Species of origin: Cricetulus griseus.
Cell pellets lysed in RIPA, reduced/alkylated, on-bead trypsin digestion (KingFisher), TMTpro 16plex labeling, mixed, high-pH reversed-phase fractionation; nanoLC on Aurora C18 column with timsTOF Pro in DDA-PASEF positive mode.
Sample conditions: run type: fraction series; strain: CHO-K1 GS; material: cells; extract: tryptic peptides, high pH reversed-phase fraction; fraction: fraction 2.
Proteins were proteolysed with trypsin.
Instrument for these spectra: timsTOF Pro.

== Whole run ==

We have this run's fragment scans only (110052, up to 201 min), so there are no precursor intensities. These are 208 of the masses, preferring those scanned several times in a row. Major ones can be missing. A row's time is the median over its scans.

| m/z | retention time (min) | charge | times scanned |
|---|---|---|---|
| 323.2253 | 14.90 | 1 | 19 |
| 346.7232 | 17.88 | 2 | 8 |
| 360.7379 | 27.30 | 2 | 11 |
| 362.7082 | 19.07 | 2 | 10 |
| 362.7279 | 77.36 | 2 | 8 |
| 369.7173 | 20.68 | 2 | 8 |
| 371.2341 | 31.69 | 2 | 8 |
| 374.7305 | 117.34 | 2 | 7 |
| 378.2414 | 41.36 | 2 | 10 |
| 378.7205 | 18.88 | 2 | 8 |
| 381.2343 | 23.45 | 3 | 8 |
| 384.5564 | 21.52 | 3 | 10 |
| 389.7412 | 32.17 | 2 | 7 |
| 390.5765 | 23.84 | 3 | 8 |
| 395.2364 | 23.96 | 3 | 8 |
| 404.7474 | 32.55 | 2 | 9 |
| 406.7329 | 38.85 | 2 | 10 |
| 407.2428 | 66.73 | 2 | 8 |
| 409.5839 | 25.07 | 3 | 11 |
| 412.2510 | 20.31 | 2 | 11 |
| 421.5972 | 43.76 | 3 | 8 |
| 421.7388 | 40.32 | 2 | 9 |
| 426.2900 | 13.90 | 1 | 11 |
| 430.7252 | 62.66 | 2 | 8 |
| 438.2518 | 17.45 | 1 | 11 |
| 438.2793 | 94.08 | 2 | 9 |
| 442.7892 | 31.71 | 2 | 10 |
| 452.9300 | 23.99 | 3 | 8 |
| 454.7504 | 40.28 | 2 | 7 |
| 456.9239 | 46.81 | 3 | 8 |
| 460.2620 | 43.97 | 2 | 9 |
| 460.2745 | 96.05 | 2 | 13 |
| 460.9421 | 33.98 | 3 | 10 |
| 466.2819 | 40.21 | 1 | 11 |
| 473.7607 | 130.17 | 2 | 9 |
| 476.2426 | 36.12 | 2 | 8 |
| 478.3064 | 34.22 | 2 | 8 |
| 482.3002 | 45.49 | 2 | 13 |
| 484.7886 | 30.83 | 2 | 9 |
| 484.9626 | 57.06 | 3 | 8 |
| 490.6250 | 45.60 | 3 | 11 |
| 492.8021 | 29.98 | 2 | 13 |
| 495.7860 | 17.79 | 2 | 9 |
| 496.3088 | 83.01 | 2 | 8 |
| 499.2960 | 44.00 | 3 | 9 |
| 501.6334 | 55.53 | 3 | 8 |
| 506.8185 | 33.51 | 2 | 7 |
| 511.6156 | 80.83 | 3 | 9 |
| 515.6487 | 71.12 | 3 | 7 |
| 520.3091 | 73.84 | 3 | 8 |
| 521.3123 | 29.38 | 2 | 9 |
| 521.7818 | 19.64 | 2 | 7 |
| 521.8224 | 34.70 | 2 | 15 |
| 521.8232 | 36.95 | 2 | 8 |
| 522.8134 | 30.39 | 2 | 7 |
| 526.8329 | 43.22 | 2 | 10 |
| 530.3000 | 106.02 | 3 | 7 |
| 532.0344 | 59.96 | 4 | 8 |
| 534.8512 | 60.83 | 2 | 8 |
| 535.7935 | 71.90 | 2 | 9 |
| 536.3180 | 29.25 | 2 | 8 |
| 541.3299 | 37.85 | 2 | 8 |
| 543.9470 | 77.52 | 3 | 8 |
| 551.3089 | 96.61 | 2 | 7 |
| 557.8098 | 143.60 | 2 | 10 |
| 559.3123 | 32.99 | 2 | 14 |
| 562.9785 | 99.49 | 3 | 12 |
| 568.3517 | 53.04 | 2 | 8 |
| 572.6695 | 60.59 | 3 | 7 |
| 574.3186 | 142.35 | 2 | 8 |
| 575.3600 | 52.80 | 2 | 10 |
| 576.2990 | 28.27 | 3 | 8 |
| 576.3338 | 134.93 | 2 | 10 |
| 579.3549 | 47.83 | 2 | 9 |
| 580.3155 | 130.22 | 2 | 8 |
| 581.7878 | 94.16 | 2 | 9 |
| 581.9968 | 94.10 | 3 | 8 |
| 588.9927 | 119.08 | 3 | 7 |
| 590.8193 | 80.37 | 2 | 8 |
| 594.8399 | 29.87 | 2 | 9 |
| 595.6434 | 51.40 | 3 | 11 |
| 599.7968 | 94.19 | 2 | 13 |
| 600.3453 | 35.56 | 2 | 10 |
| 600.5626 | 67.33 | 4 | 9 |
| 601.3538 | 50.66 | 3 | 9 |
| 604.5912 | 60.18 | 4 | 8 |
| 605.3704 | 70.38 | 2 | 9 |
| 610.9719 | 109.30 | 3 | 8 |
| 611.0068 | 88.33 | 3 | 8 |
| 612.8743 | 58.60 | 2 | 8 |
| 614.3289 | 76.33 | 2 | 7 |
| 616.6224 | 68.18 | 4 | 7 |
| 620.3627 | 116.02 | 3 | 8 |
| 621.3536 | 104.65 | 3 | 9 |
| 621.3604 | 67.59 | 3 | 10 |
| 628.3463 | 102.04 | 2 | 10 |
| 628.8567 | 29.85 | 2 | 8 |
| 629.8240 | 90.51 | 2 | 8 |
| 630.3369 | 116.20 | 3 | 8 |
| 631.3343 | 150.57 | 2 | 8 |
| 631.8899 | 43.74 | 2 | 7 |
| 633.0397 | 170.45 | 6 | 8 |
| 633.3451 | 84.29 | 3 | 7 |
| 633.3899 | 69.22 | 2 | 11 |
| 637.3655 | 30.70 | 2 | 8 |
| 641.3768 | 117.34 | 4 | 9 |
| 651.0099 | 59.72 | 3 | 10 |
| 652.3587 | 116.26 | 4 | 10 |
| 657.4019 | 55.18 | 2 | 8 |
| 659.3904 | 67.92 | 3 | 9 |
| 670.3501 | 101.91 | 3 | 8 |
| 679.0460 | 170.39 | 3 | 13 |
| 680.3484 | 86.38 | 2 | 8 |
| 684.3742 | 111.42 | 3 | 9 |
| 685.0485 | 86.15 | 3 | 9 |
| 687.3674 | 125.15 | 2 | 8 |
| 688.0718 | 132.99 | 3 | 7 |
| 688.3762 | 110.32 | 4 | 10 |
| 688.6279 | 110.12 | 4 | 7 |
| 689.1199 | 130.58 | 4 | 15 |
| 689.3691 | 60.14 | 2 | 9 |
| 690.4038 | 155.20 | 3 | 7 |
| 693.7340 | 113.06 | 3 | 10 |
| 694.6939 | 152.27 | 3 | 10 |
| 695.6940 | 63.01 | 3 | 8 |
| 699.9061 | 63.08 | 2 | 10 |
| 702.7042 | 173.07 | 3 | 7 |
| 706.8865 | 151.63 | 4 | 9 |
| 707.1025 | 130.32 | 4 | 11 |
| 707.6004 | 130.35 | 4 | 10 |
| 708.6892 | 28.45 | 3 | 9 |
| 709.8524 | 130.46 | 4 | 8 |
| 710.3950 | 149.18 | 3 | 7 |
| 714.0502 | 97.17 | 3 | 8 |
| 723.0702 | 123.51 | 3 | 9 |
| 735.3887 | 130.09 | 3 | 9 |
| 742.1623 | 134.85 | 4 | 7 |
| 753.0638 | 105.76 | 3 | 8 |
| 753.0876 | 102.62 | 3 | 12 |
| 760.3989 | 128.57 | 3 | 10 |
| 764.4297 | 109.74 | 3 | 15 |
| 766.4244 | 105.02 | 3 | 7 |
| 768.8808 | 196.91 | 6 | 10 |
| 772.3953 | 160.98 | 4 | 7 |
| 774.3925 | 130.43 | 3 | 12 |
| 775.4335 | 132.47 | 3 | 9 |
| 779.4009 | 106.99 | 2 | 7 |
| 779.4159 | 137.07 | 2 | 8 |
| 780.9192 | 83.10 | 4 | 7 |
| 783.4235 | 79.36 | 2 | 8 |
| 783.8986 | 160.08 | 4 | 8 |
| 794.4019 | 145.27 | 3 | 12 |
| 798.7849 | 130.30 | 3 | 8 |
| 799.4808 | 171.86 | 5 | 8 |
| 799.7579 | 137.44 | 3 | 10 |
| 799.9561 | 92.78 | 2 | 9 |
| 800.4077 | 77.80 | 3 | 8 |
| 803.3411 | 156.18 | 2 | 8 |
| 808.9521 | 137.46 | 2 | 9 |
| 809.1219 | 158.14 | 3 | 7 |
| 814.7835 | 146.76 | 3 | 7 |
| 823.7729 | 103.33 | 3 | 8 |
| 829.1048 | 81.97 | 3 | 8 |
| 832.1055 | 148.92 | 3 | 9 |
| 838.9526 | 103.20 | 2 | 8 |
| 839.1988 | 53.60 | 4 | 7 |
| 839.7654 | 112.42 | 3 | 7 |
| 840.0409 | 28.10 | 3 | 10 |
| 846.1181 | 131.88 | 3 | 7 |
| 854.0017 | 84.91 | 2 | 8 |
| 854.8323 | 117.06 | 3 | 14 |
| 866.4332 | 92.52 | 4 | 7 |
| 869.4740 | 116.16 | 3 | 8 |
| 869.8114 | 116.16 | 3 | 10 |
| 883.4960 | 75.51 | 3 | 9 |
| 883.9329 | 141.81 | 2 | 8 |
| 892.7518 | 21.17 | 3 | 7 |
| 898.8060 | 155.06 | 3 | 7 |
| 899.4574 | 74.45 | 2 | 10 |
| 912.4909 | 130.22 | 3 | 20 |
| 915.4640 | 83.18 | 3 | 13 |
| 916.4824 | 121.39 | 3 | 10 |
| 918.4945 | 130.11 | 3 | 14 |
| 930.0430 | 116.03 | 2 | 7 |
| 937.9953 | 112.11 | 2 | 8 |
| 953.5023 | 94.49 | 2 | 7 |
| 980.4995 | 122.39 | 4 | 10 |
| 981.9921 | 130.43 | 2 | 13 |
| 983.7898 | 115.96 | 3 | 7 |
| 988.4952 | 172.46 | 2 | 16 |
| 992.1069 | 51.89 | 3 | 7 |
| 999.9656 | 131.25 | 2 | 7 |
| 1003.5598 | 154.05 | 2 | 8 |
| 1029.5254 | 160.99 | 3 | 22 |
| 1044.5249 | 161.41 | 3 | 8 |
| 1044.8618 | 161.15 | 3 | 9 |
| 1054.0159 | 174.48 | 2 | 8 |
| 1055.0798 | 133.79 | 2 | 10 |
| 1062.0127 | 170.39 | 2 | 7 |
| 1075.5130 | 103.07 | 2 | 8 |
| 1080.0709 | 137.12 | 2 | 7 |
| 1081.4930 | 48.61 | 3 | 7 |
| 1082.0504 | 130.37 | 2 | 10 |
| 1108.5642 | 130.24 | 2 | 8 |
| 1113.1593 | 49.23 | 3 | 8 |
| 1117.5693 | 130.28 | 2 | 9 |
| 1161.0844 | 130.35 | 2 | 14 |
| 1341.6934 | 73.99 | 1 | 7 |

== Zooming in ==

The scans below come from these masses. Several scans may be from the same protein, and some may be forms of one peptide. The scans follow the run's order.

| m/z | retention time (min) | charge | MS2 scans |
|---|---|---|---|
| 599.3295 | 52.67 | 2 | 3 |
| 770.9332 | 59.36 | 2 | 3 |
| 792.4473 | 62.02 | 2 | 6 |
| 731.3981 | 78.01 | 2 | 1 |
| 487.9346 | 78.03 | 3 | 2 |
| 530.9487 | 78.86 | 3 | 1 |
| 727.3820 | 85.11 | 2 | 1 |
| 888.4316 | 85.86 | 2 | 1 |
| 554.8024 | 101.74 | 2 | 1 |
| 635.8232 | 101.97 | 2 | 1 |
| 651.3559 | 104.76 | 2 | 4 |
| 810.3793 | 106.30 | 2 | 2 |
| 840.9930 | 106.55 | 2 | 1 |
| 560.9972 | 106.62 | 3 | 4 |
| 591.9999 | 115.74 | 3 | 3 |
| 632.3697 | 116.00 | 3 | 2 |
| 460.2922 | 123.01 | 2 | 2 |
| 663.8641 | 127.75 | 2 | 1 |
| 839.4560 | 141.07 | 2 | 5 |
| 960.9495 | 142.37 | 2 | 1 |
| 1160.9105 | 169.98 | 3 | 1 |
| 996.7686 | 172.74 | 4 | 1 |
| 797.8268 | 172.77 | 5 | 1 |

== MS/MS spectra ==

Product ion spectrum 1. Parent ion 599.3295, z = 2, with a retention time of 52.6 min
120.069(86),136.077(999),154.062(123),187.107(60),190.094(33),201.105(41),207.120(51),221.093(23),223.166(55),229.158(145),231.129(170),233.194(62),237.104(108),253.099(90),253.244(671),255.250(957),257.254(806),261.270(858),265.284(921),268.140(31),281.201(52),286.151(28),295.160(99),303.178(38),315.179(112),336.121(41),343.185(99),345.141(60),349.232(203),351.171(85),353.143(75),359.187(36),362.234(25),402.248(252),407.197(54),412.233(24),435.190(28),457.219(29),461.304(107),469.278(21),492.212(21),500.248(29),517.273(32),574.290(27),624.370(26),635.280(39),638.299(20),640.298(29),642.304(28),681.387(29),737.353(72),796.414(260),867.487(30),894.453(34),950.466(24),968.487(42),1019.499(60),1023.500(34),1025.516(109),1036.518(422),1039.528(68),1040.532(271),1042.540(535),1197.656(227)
Fragment ions:
136.077: immonium Y
286.151: y2-NH3
303.178: y2
362.234: b1
402.248: y3
461.304: b2
500.248: y4-NH3
517.273: y4
574.290: y5
624.370: b3
681.387: b4
737.353: y6
796.414: b5
1197.656: parent
Rank 1: [TMTpro]-GVYGDVQR - fairly high, 85%; none of these - very low, 15%

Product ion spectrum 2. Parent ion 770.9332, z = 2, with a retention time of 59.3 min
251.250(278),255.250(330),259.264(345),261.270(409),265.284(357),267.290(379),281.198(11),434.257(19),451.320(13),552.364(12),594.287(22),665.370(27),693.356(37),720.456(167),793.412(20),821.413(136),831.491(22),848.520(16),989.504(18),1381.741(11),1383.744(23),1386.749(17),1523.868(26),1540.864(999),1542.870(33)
Fragment ions:
434.257: b1
451.320: y1
552.364: y2
594.287: b2
693.356: b3
720.456: y4
821.413: b4
831.491: y5-NH3
848.520: y5
989.504: b6
1540.864: parent
Rank 1: [TMTpro]-EC[Carbamidomethyl]VQPATK[TMTpro] - fairly high, 90%

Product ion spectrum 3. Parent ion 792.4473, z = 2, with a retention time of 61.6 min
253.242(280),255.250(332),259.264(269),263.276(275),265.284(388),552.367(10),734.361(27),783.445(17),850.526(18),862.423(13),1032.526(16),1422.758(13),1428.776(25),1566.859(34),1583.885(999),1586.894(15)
Fragment ions:
552.367: y2
734.361: b4
783.445: parent-H2O²⁺
850.526: y5
862.423: b5
1032.526: b7
1583.885: parent
Rank 1: [TMTpro]-GQEDQGLTK[TMTpro] - medium, 75%; none of these - very low, 25%

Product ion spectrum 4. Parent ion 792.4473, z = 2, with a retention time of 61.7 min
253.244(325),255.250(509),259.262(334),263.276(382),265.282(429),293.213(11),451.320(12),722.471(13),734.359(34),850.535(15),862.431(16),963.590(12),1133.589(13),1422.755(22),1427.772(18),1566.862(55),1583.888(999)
Fragment ions:
451.320: y1
722.471: y4
734.359: b4
850.535: y5
862.431: b5
1133.589: b8
1583.888: parent
Rank 1: [TMTpro]-GQEDQGLTK[TMTpro] - medium, 70%; none of these - very low, 30%

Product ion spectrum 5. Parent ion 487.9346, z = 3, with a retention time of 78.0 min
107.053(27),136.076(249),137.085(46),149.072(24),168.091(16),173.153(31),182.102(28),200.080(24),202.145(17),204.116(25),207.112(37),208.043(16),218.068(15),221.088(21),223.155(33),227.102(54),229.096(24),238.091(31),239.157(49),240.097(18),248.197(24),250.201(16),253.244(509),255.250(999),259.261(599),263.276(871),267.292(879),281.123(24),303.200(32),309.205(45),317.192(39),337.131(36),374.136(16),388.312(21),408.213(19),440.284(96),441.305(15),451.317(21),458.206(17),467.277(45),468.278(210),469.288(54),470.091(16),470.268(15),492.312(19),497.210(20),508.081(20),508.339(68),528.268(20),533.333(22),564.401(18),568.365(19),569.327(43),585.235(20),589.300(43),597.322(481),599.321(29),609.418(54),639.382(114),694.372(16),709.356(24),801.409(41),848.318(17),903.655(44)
Fragment ions:
136.076: immonium Y
440.284: a1
451.317: y1
468.278: b1
508.339: y2
569.327: a2
597.322: b2
639.382: y3
694.372: b3
Rank 1: [TMTpro]-YEPEMGK[TMTpro] - high, 98%

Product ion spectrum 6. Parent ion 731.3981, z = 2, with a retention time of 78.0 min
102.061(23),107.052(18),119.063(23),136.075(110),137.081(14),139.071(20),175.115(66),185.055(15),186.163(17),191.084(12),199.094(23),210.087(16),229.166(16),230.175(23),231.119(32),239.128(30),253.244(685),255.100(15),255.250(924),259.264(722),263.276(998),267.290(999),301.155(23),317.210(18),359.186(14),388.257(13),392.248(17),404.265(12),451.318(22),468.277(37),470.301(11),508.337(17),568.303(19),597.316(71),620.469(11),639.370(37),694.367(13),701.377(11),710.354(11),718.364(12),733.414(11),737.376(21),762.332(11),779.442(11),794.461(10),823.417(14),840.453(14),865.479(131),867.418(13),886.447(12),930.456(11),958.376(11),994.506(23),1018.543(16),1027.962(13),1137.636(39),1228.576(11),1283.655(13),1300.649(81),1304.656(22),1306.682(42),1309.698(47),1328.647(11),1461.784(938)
Same neutral mass as scan 5, at another charge and at about the same time. The peaks in common include scan 5's b1, b2, b3, y1, y2 and y3.
Fragment ions:
136.075: immonium Y
451.318: y1
468.277: b1
508.337: y2
597.316: b2
639.370: y3
694.367: b3
823.417: b4
865.479: y5
994.506: y6
1461.784: parent
Rank 1: [TMTpro]-YEPEMGK[TMTpro] - low, 60%; none of these - low, 40%

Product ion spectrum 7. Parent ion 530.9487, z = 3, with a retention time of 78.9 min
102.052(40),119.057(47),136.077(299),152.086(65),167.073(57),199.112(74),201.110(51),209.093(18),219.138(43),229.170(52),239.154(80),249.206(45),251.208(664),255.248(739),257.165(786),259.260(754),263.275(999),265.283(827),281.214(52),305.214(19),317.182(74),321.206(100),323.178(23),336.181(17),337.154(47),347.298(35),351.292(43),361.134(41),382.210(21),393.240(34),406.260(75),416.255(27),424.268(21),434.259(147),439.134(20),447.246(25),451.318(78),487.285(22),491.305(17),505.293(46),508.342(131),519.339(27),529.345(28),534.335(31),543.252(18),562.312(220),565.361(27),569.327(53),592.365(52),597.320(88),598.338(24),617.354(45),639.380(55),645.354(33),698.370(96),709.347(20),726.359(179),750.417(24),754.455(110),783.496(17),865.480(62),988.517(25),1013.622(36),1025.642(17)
Against scan 5, this peptide measures about 129.04 Da heavier. Recurring here: that scan's y1, y2 and y3. Moved by the same mass: that scan's b1 to 597.320 (b2 here), b2 to 726.359 (b3 here).
Fragment ions:
136.077: immonium Y
305.214: whole tag
406.260: a1
434.259: b1
451.318: y1
508.342: y2
569.327: a2
597.320: b2
639.380: y3
698.370: a3
726.359: b3
750.417: y4-H2O
865.480: y5
Rank 1: [TMTpro]-EYEPEMGK[TMTpro] - high, 99%

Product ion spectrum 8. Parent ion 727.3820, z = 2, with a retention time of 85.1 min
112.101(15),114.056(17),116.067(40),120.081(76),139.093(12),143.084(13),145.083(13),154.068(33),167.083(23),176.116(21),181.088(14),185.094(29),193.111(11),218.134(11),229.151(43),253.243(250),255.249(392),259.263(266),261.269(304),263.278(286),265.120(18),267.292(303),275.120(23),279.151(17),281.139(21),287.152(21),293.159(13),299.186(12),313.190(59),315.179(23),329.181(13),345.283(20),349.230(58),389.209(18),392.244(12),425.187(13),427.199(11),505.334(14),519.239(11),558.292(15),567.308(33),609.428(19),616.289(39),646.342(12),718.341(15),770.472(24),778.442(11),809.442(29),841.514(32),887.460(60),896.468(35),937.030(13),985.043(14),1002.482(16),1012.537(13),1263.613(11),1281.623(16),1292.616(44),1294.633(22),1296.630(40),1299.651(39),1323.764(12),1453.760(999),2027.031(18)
Fragment ions:
120.081: immonium F
558.292: y5
567.308: b2
809.442: b4
887.460: y8
896.468: b5
1002.482: y9
1453.760: parent
Rank 1: [TMTpro]-FDELSPSAQR - low, 50%; none of these - low, 50%

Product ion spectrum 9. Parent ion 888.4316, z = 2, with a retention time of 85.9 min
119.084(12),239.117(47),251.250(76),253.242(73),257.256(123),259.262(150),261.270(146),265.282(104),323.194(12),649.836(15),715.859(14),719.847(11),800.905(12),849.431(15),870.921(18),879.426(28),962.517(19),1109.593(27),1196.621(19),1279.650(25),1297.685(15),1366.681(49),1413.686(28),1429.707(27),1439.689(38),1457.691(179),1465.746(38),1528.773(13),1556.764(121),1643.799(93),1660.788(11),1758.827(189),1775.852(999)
Fragment ions:
849.431: b5
879.426: parent-H2O²⁺
962.517: b6
1109.593: b7
1196.621: b8
1279.650: b9-H2O
1297.685: b9
1429.707: a10
1439.689: b10-H2O
1457.691: b10
1528.773: a11
1556.764: b11
1643.799: b12
1775.852: parent
Rank 1: [TMTpro]-RGSDELFSTC[Carbamidomethyl]VSN - high, 99%

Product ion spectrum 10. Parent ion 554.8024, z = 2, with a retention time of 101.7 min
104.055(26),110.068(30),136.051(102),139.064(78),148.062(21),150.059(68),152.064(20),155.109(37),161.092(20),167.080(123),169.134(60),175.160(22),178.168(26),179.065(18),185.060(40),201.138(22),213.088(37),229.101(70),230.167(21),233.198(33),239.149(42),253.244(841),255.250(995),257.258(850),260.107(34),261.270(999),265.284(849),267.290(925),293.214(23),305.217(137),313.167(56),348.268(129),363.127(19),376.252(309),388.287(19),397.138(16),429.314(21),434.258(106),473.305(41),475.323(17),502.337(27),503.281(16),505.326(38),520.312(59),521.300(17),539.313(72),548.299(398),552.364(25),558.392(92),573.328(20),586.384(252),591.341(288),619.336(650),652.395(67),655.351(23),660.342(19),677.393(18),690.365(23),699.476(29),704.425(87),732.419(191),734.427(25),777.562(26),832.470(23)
Fragment ions:
150.059: y1
260.107: y2-H2O
434.258: b1
548.299: b2
591.341: a3
619.336: b3
704.425: a4
732.419: b4
Rank 1: [TMTpro]-ENALVQM - fairly high, 90%

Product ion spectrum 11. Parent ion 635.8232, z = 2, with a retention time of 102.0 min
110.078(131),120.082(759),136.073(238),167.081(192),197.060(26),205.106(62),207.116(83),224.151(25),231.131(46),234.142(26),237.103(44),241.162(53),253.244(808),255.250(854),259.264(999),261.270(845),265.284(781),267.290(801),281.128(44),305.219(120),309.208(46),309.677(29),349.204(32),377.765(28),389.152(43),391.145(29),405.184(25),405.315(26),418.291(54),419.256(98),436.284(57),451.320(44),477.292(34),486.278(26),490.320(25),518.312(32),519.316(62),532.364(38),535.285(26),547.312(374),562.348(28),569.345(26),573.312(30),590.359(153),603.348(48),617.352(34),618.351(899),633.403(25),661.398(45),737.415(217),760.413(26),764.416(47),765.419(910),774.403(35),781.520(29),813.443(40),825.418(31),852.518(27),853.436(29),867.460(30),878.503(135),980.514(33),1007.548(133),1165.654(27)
Fragment ions:
120.082: immonium F
419.256: b1
519.316: a2
547.312: b2
590.359: a3
618.351: b3
765.419: b4
878.503: b5
1007.548: b6
Rank 1: [TMTpro]-NQAFIEMN - fairly high, 95%

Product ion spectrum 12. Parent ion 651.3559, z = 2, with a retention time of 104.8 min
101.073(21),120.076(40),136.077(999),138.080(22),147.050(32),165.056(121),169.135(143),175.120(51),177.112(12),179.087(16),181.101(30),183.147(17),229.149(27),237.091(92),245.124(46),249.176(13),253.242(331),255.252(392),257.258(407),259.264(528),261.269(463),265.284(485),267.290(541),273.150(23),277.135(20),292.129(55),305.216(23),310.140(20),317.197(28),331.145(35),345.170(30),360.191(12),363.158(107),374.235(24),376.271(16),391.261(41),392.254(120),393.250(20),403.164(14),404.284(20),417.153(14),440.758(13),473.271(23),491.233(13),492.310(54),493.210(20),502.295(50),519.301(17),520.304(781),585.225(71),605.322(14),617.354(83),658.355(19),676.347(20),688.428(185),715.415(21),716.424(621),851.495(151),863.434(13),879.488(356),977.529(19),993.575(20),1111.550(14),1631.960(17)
Fragment ions:
136.077: immonium Y
292.129: y2-H2O
305.216: whole tag
310.140: y2
360.191: PVY internal
492.310: a2
502.295: b2-H2O
520.304: b2
617.354: b3
688.428: a4
716.424: b4
851.495: a5
879.488: b5
Rank 1: [TMTpro]-SQPVYIQY - high, 99%

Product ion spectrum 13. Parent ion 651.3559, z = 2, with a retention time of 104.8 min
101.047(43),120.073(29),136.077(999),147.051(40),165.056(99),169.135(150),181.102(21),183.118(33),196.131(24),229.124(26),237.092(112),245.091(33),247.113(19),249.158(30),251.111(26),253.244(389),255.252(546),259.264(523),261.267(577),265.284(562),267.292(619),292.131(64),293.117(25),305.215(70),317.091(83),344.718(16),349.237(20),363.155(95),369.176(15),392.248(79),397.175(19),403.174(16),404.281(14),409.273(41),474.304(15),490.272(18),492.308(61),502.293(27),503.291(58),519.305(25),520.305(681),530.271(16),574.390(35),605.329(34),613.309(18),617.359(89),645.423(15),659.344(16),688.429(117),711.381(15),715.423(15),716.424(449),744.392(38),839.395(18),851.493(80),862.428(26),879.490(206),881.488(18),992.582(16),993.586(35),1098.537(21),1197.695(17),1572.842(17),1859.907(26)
The same precursor as scan 12 and at about the same time. Shared peaks include scan 12's b2, b3, b4 and b5.
Fragment ions:
136.077: immonium Y
292.131: y2-H2O
293.117: y2-NH3
305.215: whole tag
392.248: b1
492.308: a2
502.293: b2-H2O
520.305: b2
617.359: b3
688.429: a4
716.424: b4
851.493: a5
879.490: b5
992.582: b6
Rank 1: [TMTpro]-SQPVYIQY - fairly high, 95%

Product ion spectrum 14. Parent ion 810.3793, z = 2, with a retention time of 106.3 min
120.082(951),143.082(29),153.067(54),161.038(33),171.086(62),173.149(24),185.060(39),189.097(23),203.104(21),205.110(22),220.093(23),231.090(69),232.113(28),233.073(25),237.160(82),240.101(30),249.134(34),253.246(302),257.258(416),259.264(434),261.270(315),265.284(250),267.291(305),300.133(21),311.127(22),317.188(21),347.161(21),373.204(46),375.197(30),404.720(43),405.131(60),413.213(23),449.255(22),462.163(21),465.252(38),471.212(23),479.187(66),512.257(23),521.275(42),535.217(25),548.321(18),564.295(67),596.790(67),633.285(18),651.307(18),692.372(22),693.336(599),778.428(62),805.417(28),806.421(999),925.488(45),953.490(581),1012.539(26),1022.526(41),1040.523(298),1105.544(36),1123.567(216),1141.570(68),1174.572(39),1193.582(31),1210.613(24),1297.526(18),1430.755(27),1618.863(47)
Compared with scan 9, this peptide measures about 156.10 Da lighter. Shifted by that mass: scan 9's b5 to 693.336 (b4 here), b6 to 806.421 (b5 here), b7 to 953.490 (b6 here), b8 to 1040.523 (b7 here), b9 to 1141.570 (b8 here).
Fragment ions:
120.082: immonium F
220.093: y2
462.163: y4-NH3
479.187: y4
564.295: b3
693.336: b4
778.428: a5
806.421: b5
953.490: b6
1040.523: b7
1123.567: b8-H2O
1141.570: b8
Rank 1: [TMTpro]-GSDELFSTC[Carbamidomethyl]VSN - high, 99%

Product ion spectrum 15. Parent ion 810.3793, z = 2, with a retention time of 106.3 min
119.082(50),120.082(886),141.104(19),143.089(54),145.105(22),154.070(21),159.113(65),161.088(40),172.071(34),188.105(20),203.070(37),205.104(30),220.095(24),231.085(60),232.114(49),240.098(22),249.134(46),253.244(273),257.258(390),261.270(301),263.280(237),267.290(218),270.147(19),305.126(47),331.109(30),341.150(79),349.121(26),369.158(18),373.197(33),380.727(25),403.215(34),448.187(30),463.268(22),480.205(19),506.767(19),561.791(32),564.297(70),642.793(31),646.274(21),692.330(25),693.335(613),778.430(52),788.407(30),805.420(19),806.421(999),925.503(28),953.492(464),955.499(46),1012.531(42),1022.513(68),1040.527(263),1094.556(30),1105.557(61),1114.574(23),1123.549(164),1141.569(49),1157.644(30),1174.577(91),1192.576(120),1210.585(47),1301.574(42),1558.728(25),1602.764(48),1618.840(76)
The same precursor as scan 14 and at about the same time. Recurring here: scan 14's b3, b4, b5, b6, b7, b8 and y2.
Fragment ions:
120.082: immonium F
203.070: y2-NH3
220.095: y2
331.109: STC[Carbamidomethyl]-H2O internal
349.121: STC[Carbamidomethyl] internal
448.187: STC[Carbamidomethyl]V internal
564.297: b3
693.335: b4
778.430: a5
788.407: b5-H2O
806.421: b5
925.503: a6
953.492: b6
1012.531: a7
1022.513: b7-H2O
1040.527: b7
1123.549: b8-H2O
1141.569: b8
Rank 1: [TMTpro]-GSDELFSTC[Carbamidomethyl]VSN - high, 99%

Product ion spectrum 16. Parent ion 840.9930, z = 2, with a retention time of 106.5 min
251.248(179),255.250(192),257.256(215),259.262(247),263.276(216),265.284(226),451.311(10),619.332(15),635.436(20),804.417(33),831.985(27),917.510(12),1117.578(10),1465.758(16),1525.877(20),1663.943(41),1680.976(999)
Fragment ions:
451.311: y1
619.332: b3
635.436: y3
804.417: b5
831.985: parent-H2O²⁺
917.510: b6
1117.578: b8
1680.976: parent
Rank 1: [TMTpro]-NAENAIEALK[TMTpro] - fairly high, 90%

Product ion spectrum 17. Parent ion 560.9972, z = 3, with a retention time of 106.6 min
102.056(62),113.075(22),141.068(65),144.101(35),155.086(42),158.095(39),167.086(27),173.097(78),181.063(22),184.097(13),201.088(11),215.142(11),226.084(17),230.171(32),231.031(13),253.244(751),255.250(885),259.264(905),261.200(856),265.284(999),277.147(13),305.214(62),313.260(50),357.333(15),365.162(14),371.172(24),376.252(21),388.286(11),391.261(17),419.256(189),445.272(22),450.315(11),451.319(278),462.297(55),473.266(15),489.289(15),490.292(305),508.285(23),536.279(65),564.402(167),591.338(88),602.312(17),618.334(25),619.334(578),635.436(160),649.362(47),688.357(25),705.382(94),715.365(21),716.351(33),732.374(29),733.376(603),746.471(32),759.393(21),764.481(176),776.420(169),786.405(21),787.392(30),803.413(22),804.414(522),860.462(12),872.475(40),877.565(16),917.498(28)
The same neutral mass as scan 16, at another charge and at about the same time. The peaks in common include scan 16's b3, b5, b6, y1 and y3.
Fragment ions:
102.056: immonium E
305.214: whole tag
391.261: a1
419.256: b1
451.319: y1
462.297: a2
473.266: b2-NH3
490.292: b2
564.402: y2
591.338: a3
602.312: b3-NH3
619.334: b3
635.436: y3
705.382: a4
715.365: b4-H2O
716.351: b4-NH3
733.376: b4
746.471: y4-H2O
764.481: y4
776.420: a5
786.405: b5-H2O
787.392: b5-NH3
804.414: b5
877.565: y5
917.498: b6
Rank 1: [TMTpro]-NAENAIEALK[TMTpro] - high, 99%

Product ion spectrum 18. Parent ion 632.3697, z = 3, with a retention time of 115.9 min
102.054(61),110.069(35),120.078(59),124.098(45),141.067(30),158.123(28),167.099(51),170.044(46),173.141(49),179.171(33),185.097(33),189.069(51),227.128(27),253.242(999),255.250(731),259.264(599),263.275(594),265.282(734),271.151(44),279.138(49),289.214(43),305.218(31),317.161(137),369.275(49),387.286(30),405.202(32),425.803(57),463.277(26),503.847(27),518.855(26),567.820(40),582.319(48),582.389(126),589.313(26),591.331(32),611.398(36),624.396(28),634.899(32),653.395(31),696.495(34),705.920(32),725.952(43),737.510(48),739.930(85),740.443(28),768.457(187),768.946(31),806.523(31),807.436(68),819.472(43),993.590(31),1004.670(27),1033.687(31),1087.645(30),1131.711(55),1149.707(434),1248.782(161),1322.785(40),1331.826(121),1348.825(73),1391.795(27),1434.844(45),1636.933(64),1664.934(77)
Fragment ions:
102.054: immonium E
425.803: b2²⁺
737.510: b1
739.930: b8²⁺
768.457: b9²⁺
1131.711: b5-H2O
1149.707: b5
1248.782: b6
1331.826: b7-H2O
1636.933: a10
1664.934: b10
Rank 1: [TMTpro]-K[TMTpro]LPSDVTEGEVI - high, 99%

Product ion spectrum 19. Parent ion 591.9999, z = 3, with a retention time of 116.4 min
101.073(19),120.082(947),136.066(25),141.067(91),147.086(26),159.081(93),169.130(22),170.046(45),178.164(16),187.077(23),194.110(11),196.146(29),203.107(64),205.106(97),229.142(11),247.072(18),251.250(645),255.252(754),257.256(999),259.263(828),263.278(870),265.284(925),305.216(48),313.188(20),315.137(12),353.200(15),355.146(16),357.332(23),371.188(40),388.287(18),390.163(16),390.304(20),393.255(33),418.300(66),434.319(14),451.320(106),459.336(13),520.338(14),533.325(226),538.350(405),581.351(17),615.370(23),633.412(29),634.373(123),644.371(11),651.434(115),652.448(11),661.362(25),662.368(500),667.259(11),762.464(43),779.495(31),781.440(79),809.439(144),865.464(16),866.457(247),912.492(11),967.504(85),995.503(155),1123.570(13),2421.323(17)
Fragment ions:
120.082: immonium F
305.216: whole tag
390.304: a1
418.300: b1
451.320: y1
520.338: y2-H2O
533.325: b2
538.350: y2
634.373: a3
651.434: y3
662.368: b3
762.464: y4-NH3
779.495: y4
781.440: a4
809.439: b4
866.457: b5
967.504: a6
995.503: b6
1123.570: b7
Rank 1: [TMTpro]-LDEFGEQLSK[TMTpro] - high, 99%

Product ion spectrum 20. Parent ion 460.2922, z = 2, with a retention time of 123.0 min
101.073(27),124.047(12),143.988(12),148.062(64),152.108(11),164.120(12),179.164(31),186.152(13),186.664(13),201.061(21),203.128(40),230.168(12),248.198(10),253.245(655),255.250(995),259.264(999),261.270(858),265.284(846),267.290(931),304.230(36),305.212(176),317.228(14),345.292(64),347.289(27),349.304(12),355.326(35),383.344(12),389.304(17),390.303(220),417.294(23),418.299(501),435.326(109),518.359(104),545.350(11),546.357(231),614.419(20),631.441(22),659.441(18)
Fragment ions: -
Rank 1: none found

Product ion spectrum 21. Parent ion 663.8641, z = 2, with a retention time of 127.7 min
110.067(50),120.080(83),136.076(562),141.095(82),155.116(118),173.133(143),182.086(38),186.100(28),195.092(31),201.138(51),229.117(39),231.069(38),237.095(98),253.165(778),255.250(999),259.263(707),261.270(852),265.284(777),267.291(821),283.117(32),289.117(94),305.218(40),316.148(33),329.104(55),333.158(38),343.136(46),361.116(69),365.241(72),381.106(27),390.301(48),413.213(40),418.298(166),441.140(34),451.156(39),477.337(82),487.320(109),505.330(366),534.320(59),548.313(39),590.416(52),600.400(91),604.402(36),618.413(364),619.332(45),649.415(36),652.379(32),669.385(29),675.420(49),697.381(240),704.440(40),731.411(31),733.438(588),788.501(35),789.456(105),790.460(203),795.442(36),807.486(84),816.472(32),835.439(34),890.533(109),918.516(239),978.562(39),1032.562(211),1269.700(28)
Fragment ions:
136.076: immonium Y
316.148: SLD internal
390.301: a1
413.213: GQNI internal
418.298: b1
477.337: a2
487.320: b2-H2O
505.330: b2
590.416: a3
600.400: b3-H2O
618.413: b3
733.438: b4
790.460: b5
918.516: b6
1032.562: b7
Rank 1: [TMTpro]-LSLDGQNIY - high, 99%

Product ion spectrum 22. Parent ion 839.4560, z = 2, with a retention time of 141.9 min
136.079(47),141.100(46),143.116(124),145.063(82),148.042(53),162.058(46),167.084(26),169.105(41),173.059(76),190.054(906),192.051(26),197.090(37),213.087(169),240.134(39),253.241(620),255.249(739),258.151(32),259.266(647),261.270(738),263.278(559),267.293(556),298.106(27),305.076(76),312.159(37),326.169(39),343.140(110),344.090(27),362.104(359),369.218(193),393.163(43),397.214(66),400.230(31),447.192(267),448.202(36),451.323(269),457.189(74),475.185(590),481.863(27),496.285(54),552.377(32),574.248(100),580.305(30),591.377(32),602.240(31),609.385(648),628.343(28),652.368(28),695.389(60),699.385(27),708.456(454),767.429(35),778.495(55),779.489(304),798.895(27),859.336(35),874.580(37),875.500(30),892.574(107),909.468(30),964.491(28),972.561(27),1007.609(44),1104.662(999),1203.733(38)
Fragment ions:
162.058: a1
190.054: b1
213.087: PD internal
298.106: b3-CH4SO
305.076: b2
326.169: PDI internal
344.090: b3-H2O
362.104: b3
447.192: a4
451.323: y1
475.185: b4
552.377: y2
574.248: b5
591.377: y3-H2O
609.385: y3
708.456: y4
779.489: y5
874.580: y6-H2O
892.574: y6
1007.609: y7
1104.662: y8
1203.733: y9
Rank 1: [Acetyl]-M[Oxidation]DGIVPDIAVGTK[TMTpro] - high, 99%

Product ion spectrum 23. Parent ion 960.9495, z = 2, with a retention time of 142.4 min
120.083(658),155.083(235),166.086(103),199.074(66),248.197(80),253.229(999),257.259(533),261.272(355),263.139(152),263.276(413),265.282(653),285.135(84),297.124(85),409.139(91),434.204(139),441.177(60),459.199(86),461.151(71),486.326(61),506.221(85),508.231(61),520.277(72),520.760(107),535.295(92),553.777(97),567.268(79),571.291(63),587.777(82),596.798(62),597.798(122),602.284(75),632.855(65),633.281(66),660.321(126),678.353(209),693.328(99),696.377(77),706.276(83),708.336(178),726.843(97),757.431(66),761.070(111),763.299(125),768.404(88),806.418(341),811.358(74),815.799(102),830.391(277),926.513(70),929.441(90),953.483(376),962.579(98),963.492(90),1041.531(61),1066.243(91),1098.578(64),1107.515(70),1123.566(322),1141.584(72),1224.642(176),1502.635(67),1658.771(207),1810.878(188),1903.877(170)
Compared with scan 14, this peptide measures about 301.14 Da heavier. The peaks in common include that scan's b4, b5, b6 and b8.
Fragment ions:
120.083: immonium F
166.086: y1
263.139: y2
434.204: y4
602.284: y6-H2O
693.328: b4
763.299: y7-NH3
806.418: b5
953.483: b6
1123.566: b8-H2O
1141.584: b8
1658.771: b13
Rank 1: [TMTpro]-GSDELFSTC[Carbamidomethyl]VSNGPF - high, 99%

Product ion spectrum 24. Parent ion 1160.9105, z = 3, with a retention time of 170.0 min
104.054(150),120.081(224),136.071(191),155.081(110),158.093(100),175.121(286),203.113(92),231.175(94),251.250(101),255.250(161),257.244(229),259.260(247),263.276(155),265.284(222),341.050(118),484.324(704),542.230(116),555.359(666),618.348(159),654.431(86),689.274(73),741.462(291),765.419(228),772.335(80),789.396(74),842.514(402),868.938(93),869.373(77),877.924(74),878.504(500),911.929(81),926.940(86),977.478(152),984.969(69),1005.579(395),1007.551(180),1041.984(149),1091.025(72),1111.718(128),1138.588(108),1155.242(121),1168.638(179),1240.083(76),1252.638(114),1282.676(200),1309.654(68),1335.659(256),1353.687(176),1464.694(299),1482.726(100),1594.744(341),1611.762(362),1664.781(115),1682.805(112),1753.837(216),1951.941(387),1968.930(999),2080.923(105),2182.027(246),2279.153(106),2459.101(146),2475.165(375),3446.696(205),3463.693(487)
Against scan 11, this peptide measures about 2210.08 Da heavier. The peaks in common include that scan's b3, b4, b5 and b6.
Fragment ions:
104.054: immonium M
120.081: immonium F
158.093: y1-NH3
175.121: y1
484.324: y4
555.359: y5
618.348: b3
654.431: y6
741.462: y7
765.419: b4
842.514: y8
878.504: b5
1005.579: y9
1007.551: b6
1138.588: b7
1155.242: parent-NH3³⁺
1168.638: y10
1252.638: b8
1282.676: y11
1335.659: b9-H2O
1353.687: b9
1464.694: b10-H2O
1482.726: b10
1594.744: b11-NH3
1611.762: b11
1664.781: b12-H2O
1682.805: b12
1753.837: b13
1968.930: b15
2182.027: b17-NH3
2459.101: b19-NH3
Rank 1: [TMTpro]-NQAFIEMNTEEAANTMVNYYTSVAPVLR - high, 99%

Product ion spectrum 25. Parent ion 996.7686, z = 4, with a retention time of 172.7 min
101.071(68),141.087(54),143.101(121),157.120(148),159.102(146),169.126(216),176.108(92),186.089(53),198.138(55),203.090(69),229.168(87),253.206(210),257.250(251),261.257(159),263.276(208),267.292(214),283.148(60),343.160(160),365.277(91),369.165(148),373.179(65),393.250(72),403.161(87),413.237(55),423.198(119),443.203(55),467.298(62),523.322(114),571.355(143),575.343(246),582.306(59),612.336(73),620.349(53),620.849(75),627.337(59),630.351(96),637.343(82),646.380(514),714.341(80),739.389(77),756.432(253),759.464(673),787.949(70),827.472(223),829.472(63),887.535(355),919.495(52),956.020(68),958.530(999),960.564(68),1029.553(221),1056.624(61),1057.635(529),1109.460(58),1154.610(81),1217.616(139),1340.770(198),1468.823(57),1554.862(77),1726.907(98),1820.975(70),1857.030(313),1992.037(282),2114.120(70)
Fragment ions:
101.071: immonium Q
186.089: GQ internal
343.160: VDAG internal
467.298: y4-NH3
571.355: y5
575.343: b3
646.380: b4
756.432: y7
759.464: b5
827.472: y8
887.535: b6
958.530: y9
1029.553: y10
1057.635: b8
1340.770: b11
1468.823: b12
1726.907: b15
Rank 1: [TMTpro]-AQAALQAVN[Ammonia-loss]SVQSGNLALAASAAAVDAGM[Oxidation]AMAGQSPVLR - very low, 25%; [TMTpro]-AQAALQAVNSVQSGN[Ammonia-loss]LALAASAAAVDAGM[Oxidation]AMAGQSPVLR - very low, 5%; none of these - medium, 70%
Same sequence; the site is what is uncertain.

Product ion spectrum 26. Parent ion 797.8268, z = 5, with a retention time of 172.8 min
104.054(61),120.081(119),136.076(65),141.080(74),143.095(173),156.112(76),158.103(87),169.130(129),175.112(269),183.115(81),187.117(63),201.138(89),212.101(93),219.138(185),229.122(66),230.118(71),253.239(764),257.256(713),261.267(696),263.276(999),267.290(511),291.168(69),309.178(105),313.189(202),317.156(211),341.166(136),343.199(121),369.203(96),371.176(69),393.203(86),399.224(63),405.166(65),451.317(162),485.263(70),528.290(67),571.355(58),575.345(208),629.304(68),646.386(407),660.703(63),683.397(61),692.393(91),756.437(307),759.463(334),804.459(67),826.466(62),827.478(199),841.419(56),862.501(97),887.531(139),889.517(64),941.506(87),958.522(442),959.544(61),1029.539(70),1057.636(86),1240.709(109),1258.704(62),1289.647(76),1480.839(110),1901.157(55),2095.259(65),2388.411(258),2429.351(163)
Fragment ions:
104.054: immonium M
313.189: ALQ internal
343.199: LAAS internal
405.166: MAMA internal
571.355: y5
575.345: b3
646.386: b4
756.437: y7
759.463: b5
827.478: y8
887.531: b6
941.506: y9-NH3
958.522: y9
1029.539: y10
1057.636: b8
1240.709: b10-H2O
1258.704: b10
Rank 1: [TMTpro]-AQAALQAVNSVQSGNLALAASAAAVDAGMAMAGQSPVLR - fairly high, 90%

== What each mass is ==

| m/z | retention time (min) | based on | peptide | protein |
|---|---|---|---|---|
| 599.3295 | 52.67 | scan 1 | [TMTpro]-GVYGDVQR | Polypyrimidine tract-binding protein 1 (A0A8C2LBW3) |
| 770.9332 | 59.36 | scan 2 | [TMTpro]-EC[Carbamidomethyl]VQPATK[TMTpro] | Atp2a2 |
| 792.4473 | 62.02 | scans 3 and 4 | [TMTpro]-GQEDQGLTK[TMTpro] (uncertain) | Polypyrimidine tract-binding protein 1 (A0A8C2LBW3), if the peptide is right |
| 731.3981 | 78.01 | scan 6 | [TMTpro]-YEPEMGK[TMTpro] (uncertain) | Atp2a2, if the peptide is right |
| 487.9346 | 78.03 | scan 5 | [TMTpro]-YEPEMGK[TMTpro] | Atp2a2 |
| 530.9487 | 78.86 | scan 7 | [TMTpro]-EYEPEMGK[TMTpro] | Atp2a2 |
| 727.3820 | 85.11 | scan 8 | [TMTpro]-FDELSPSAQR (uncertain) | Atp2a2, if the peptide is right |
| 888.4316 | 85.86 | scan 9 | [TMTpro]-RGSDELFSTC[Carbamidomethyl]VSN | Polypyrimidine tract-binding protein 1 (A0A8C2LBW3) |
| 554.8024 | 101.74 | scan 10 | [TMTpro]-ENALVQM | Polypyrimidine tract-binding protein 1 (A0A8C2LBW3) |
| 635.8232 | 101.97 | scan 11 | [TMTpro]-NQAFIEMN | Polypyrimidine tract-binding protein 1 (A0A8C2LBW3) |
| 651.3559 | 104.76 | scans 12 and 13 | [TMTpro]-SQPVYIQY | a variant or close relative of Polypyrimidine tract-binding protein 1 (A0A8C2LBW3) |
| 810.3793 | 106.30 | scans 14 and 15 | [TMTpro]-GSDELFSTC[Carbamidomethyl]VSN | Polypyrimidine tract-binding protein 1 (A0A8C2LBW3) |
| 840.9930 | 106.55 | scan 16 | [TMTpro]-NAENAIEALK[TMTpro] | Atp2a2 |
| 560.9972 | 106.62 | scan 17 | [TMTpro]-NAENAIEALK[TMTpro] | Atp2a2 |
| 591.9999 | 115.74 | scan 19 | [TMTpro]-LDEFGEQLSK[TMTpro] | Atp2a2 |
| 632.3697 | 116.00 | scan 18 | [TMTpro]-K[TMTpro]LPSDVTEGEVI | Polypyrimidine tract-binding protein 1 (A0A8C2LBW3) |
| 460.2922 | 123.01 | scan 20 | unknown | - |
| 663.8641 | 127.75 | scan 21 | [TMTpro]-LSLDGQNIY | Polypyrimidine tract-binding protein 1 (A0A8C2LBW3) |
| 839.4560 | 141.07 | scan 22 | [Acetyl]-M[Oxidation]DGIVPDIAVGTK[TMTpro] | Polypyrimidine tract-binding protein 1 (A0A8C2LBW3) |
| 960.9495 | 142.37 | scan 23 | [TMTpro]-GSDELFSTC[Carbamidomethyl]VSNGPF | Polypyrimidine tract-binding protein 1 (A0A8C2LBW3) |
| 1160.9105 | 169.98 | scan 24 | [TMTpro]-NQAFIEMNTEEAANTMVNYYTSVAPVLR | Polypyrimidine tract-binding protein 1 (A0A8C2LBW3) |
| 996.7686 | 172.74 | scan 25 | [TMTpro]-AQAALQAVN[Ammonia-loss]SVQSGNLALAASAAAVDAGM[Oxidation]AMAGQSPVLR (only a guess) | Polypyrimidine tract-binding protein 1 (A0A8C2LBW3), if the peptide is right |
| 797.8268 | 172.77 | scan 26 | [TMTpro]-AQAALQAVNSVQSGNLALAASAAAVDAGMAMAGQSPVLR | Polypyrimidine tract-binding protein 1 (A0A8C2LBW3) |

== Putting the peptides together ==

- Scans 1, 9, 10, 11, 12, 13, 14, 15, 18, 21, 22, 23, 24 and 26: 12 peptides of Polypyrimidine tract-binding protein 1 (LOC113838085, A0A8C2LBW3) or of its close relatives. Scans 3, 4 and 25 may belong here too.
- Scans 2, 5, 7, 16, 17 and 19: 5 peptides of Calcium-transporting ATPase (Atp2a2, A0A8C2LKN4). These scans cover residues 111-128, 253-262 and 996-1003 of its 1042 residues. Scans 6 and 8 may belong here too.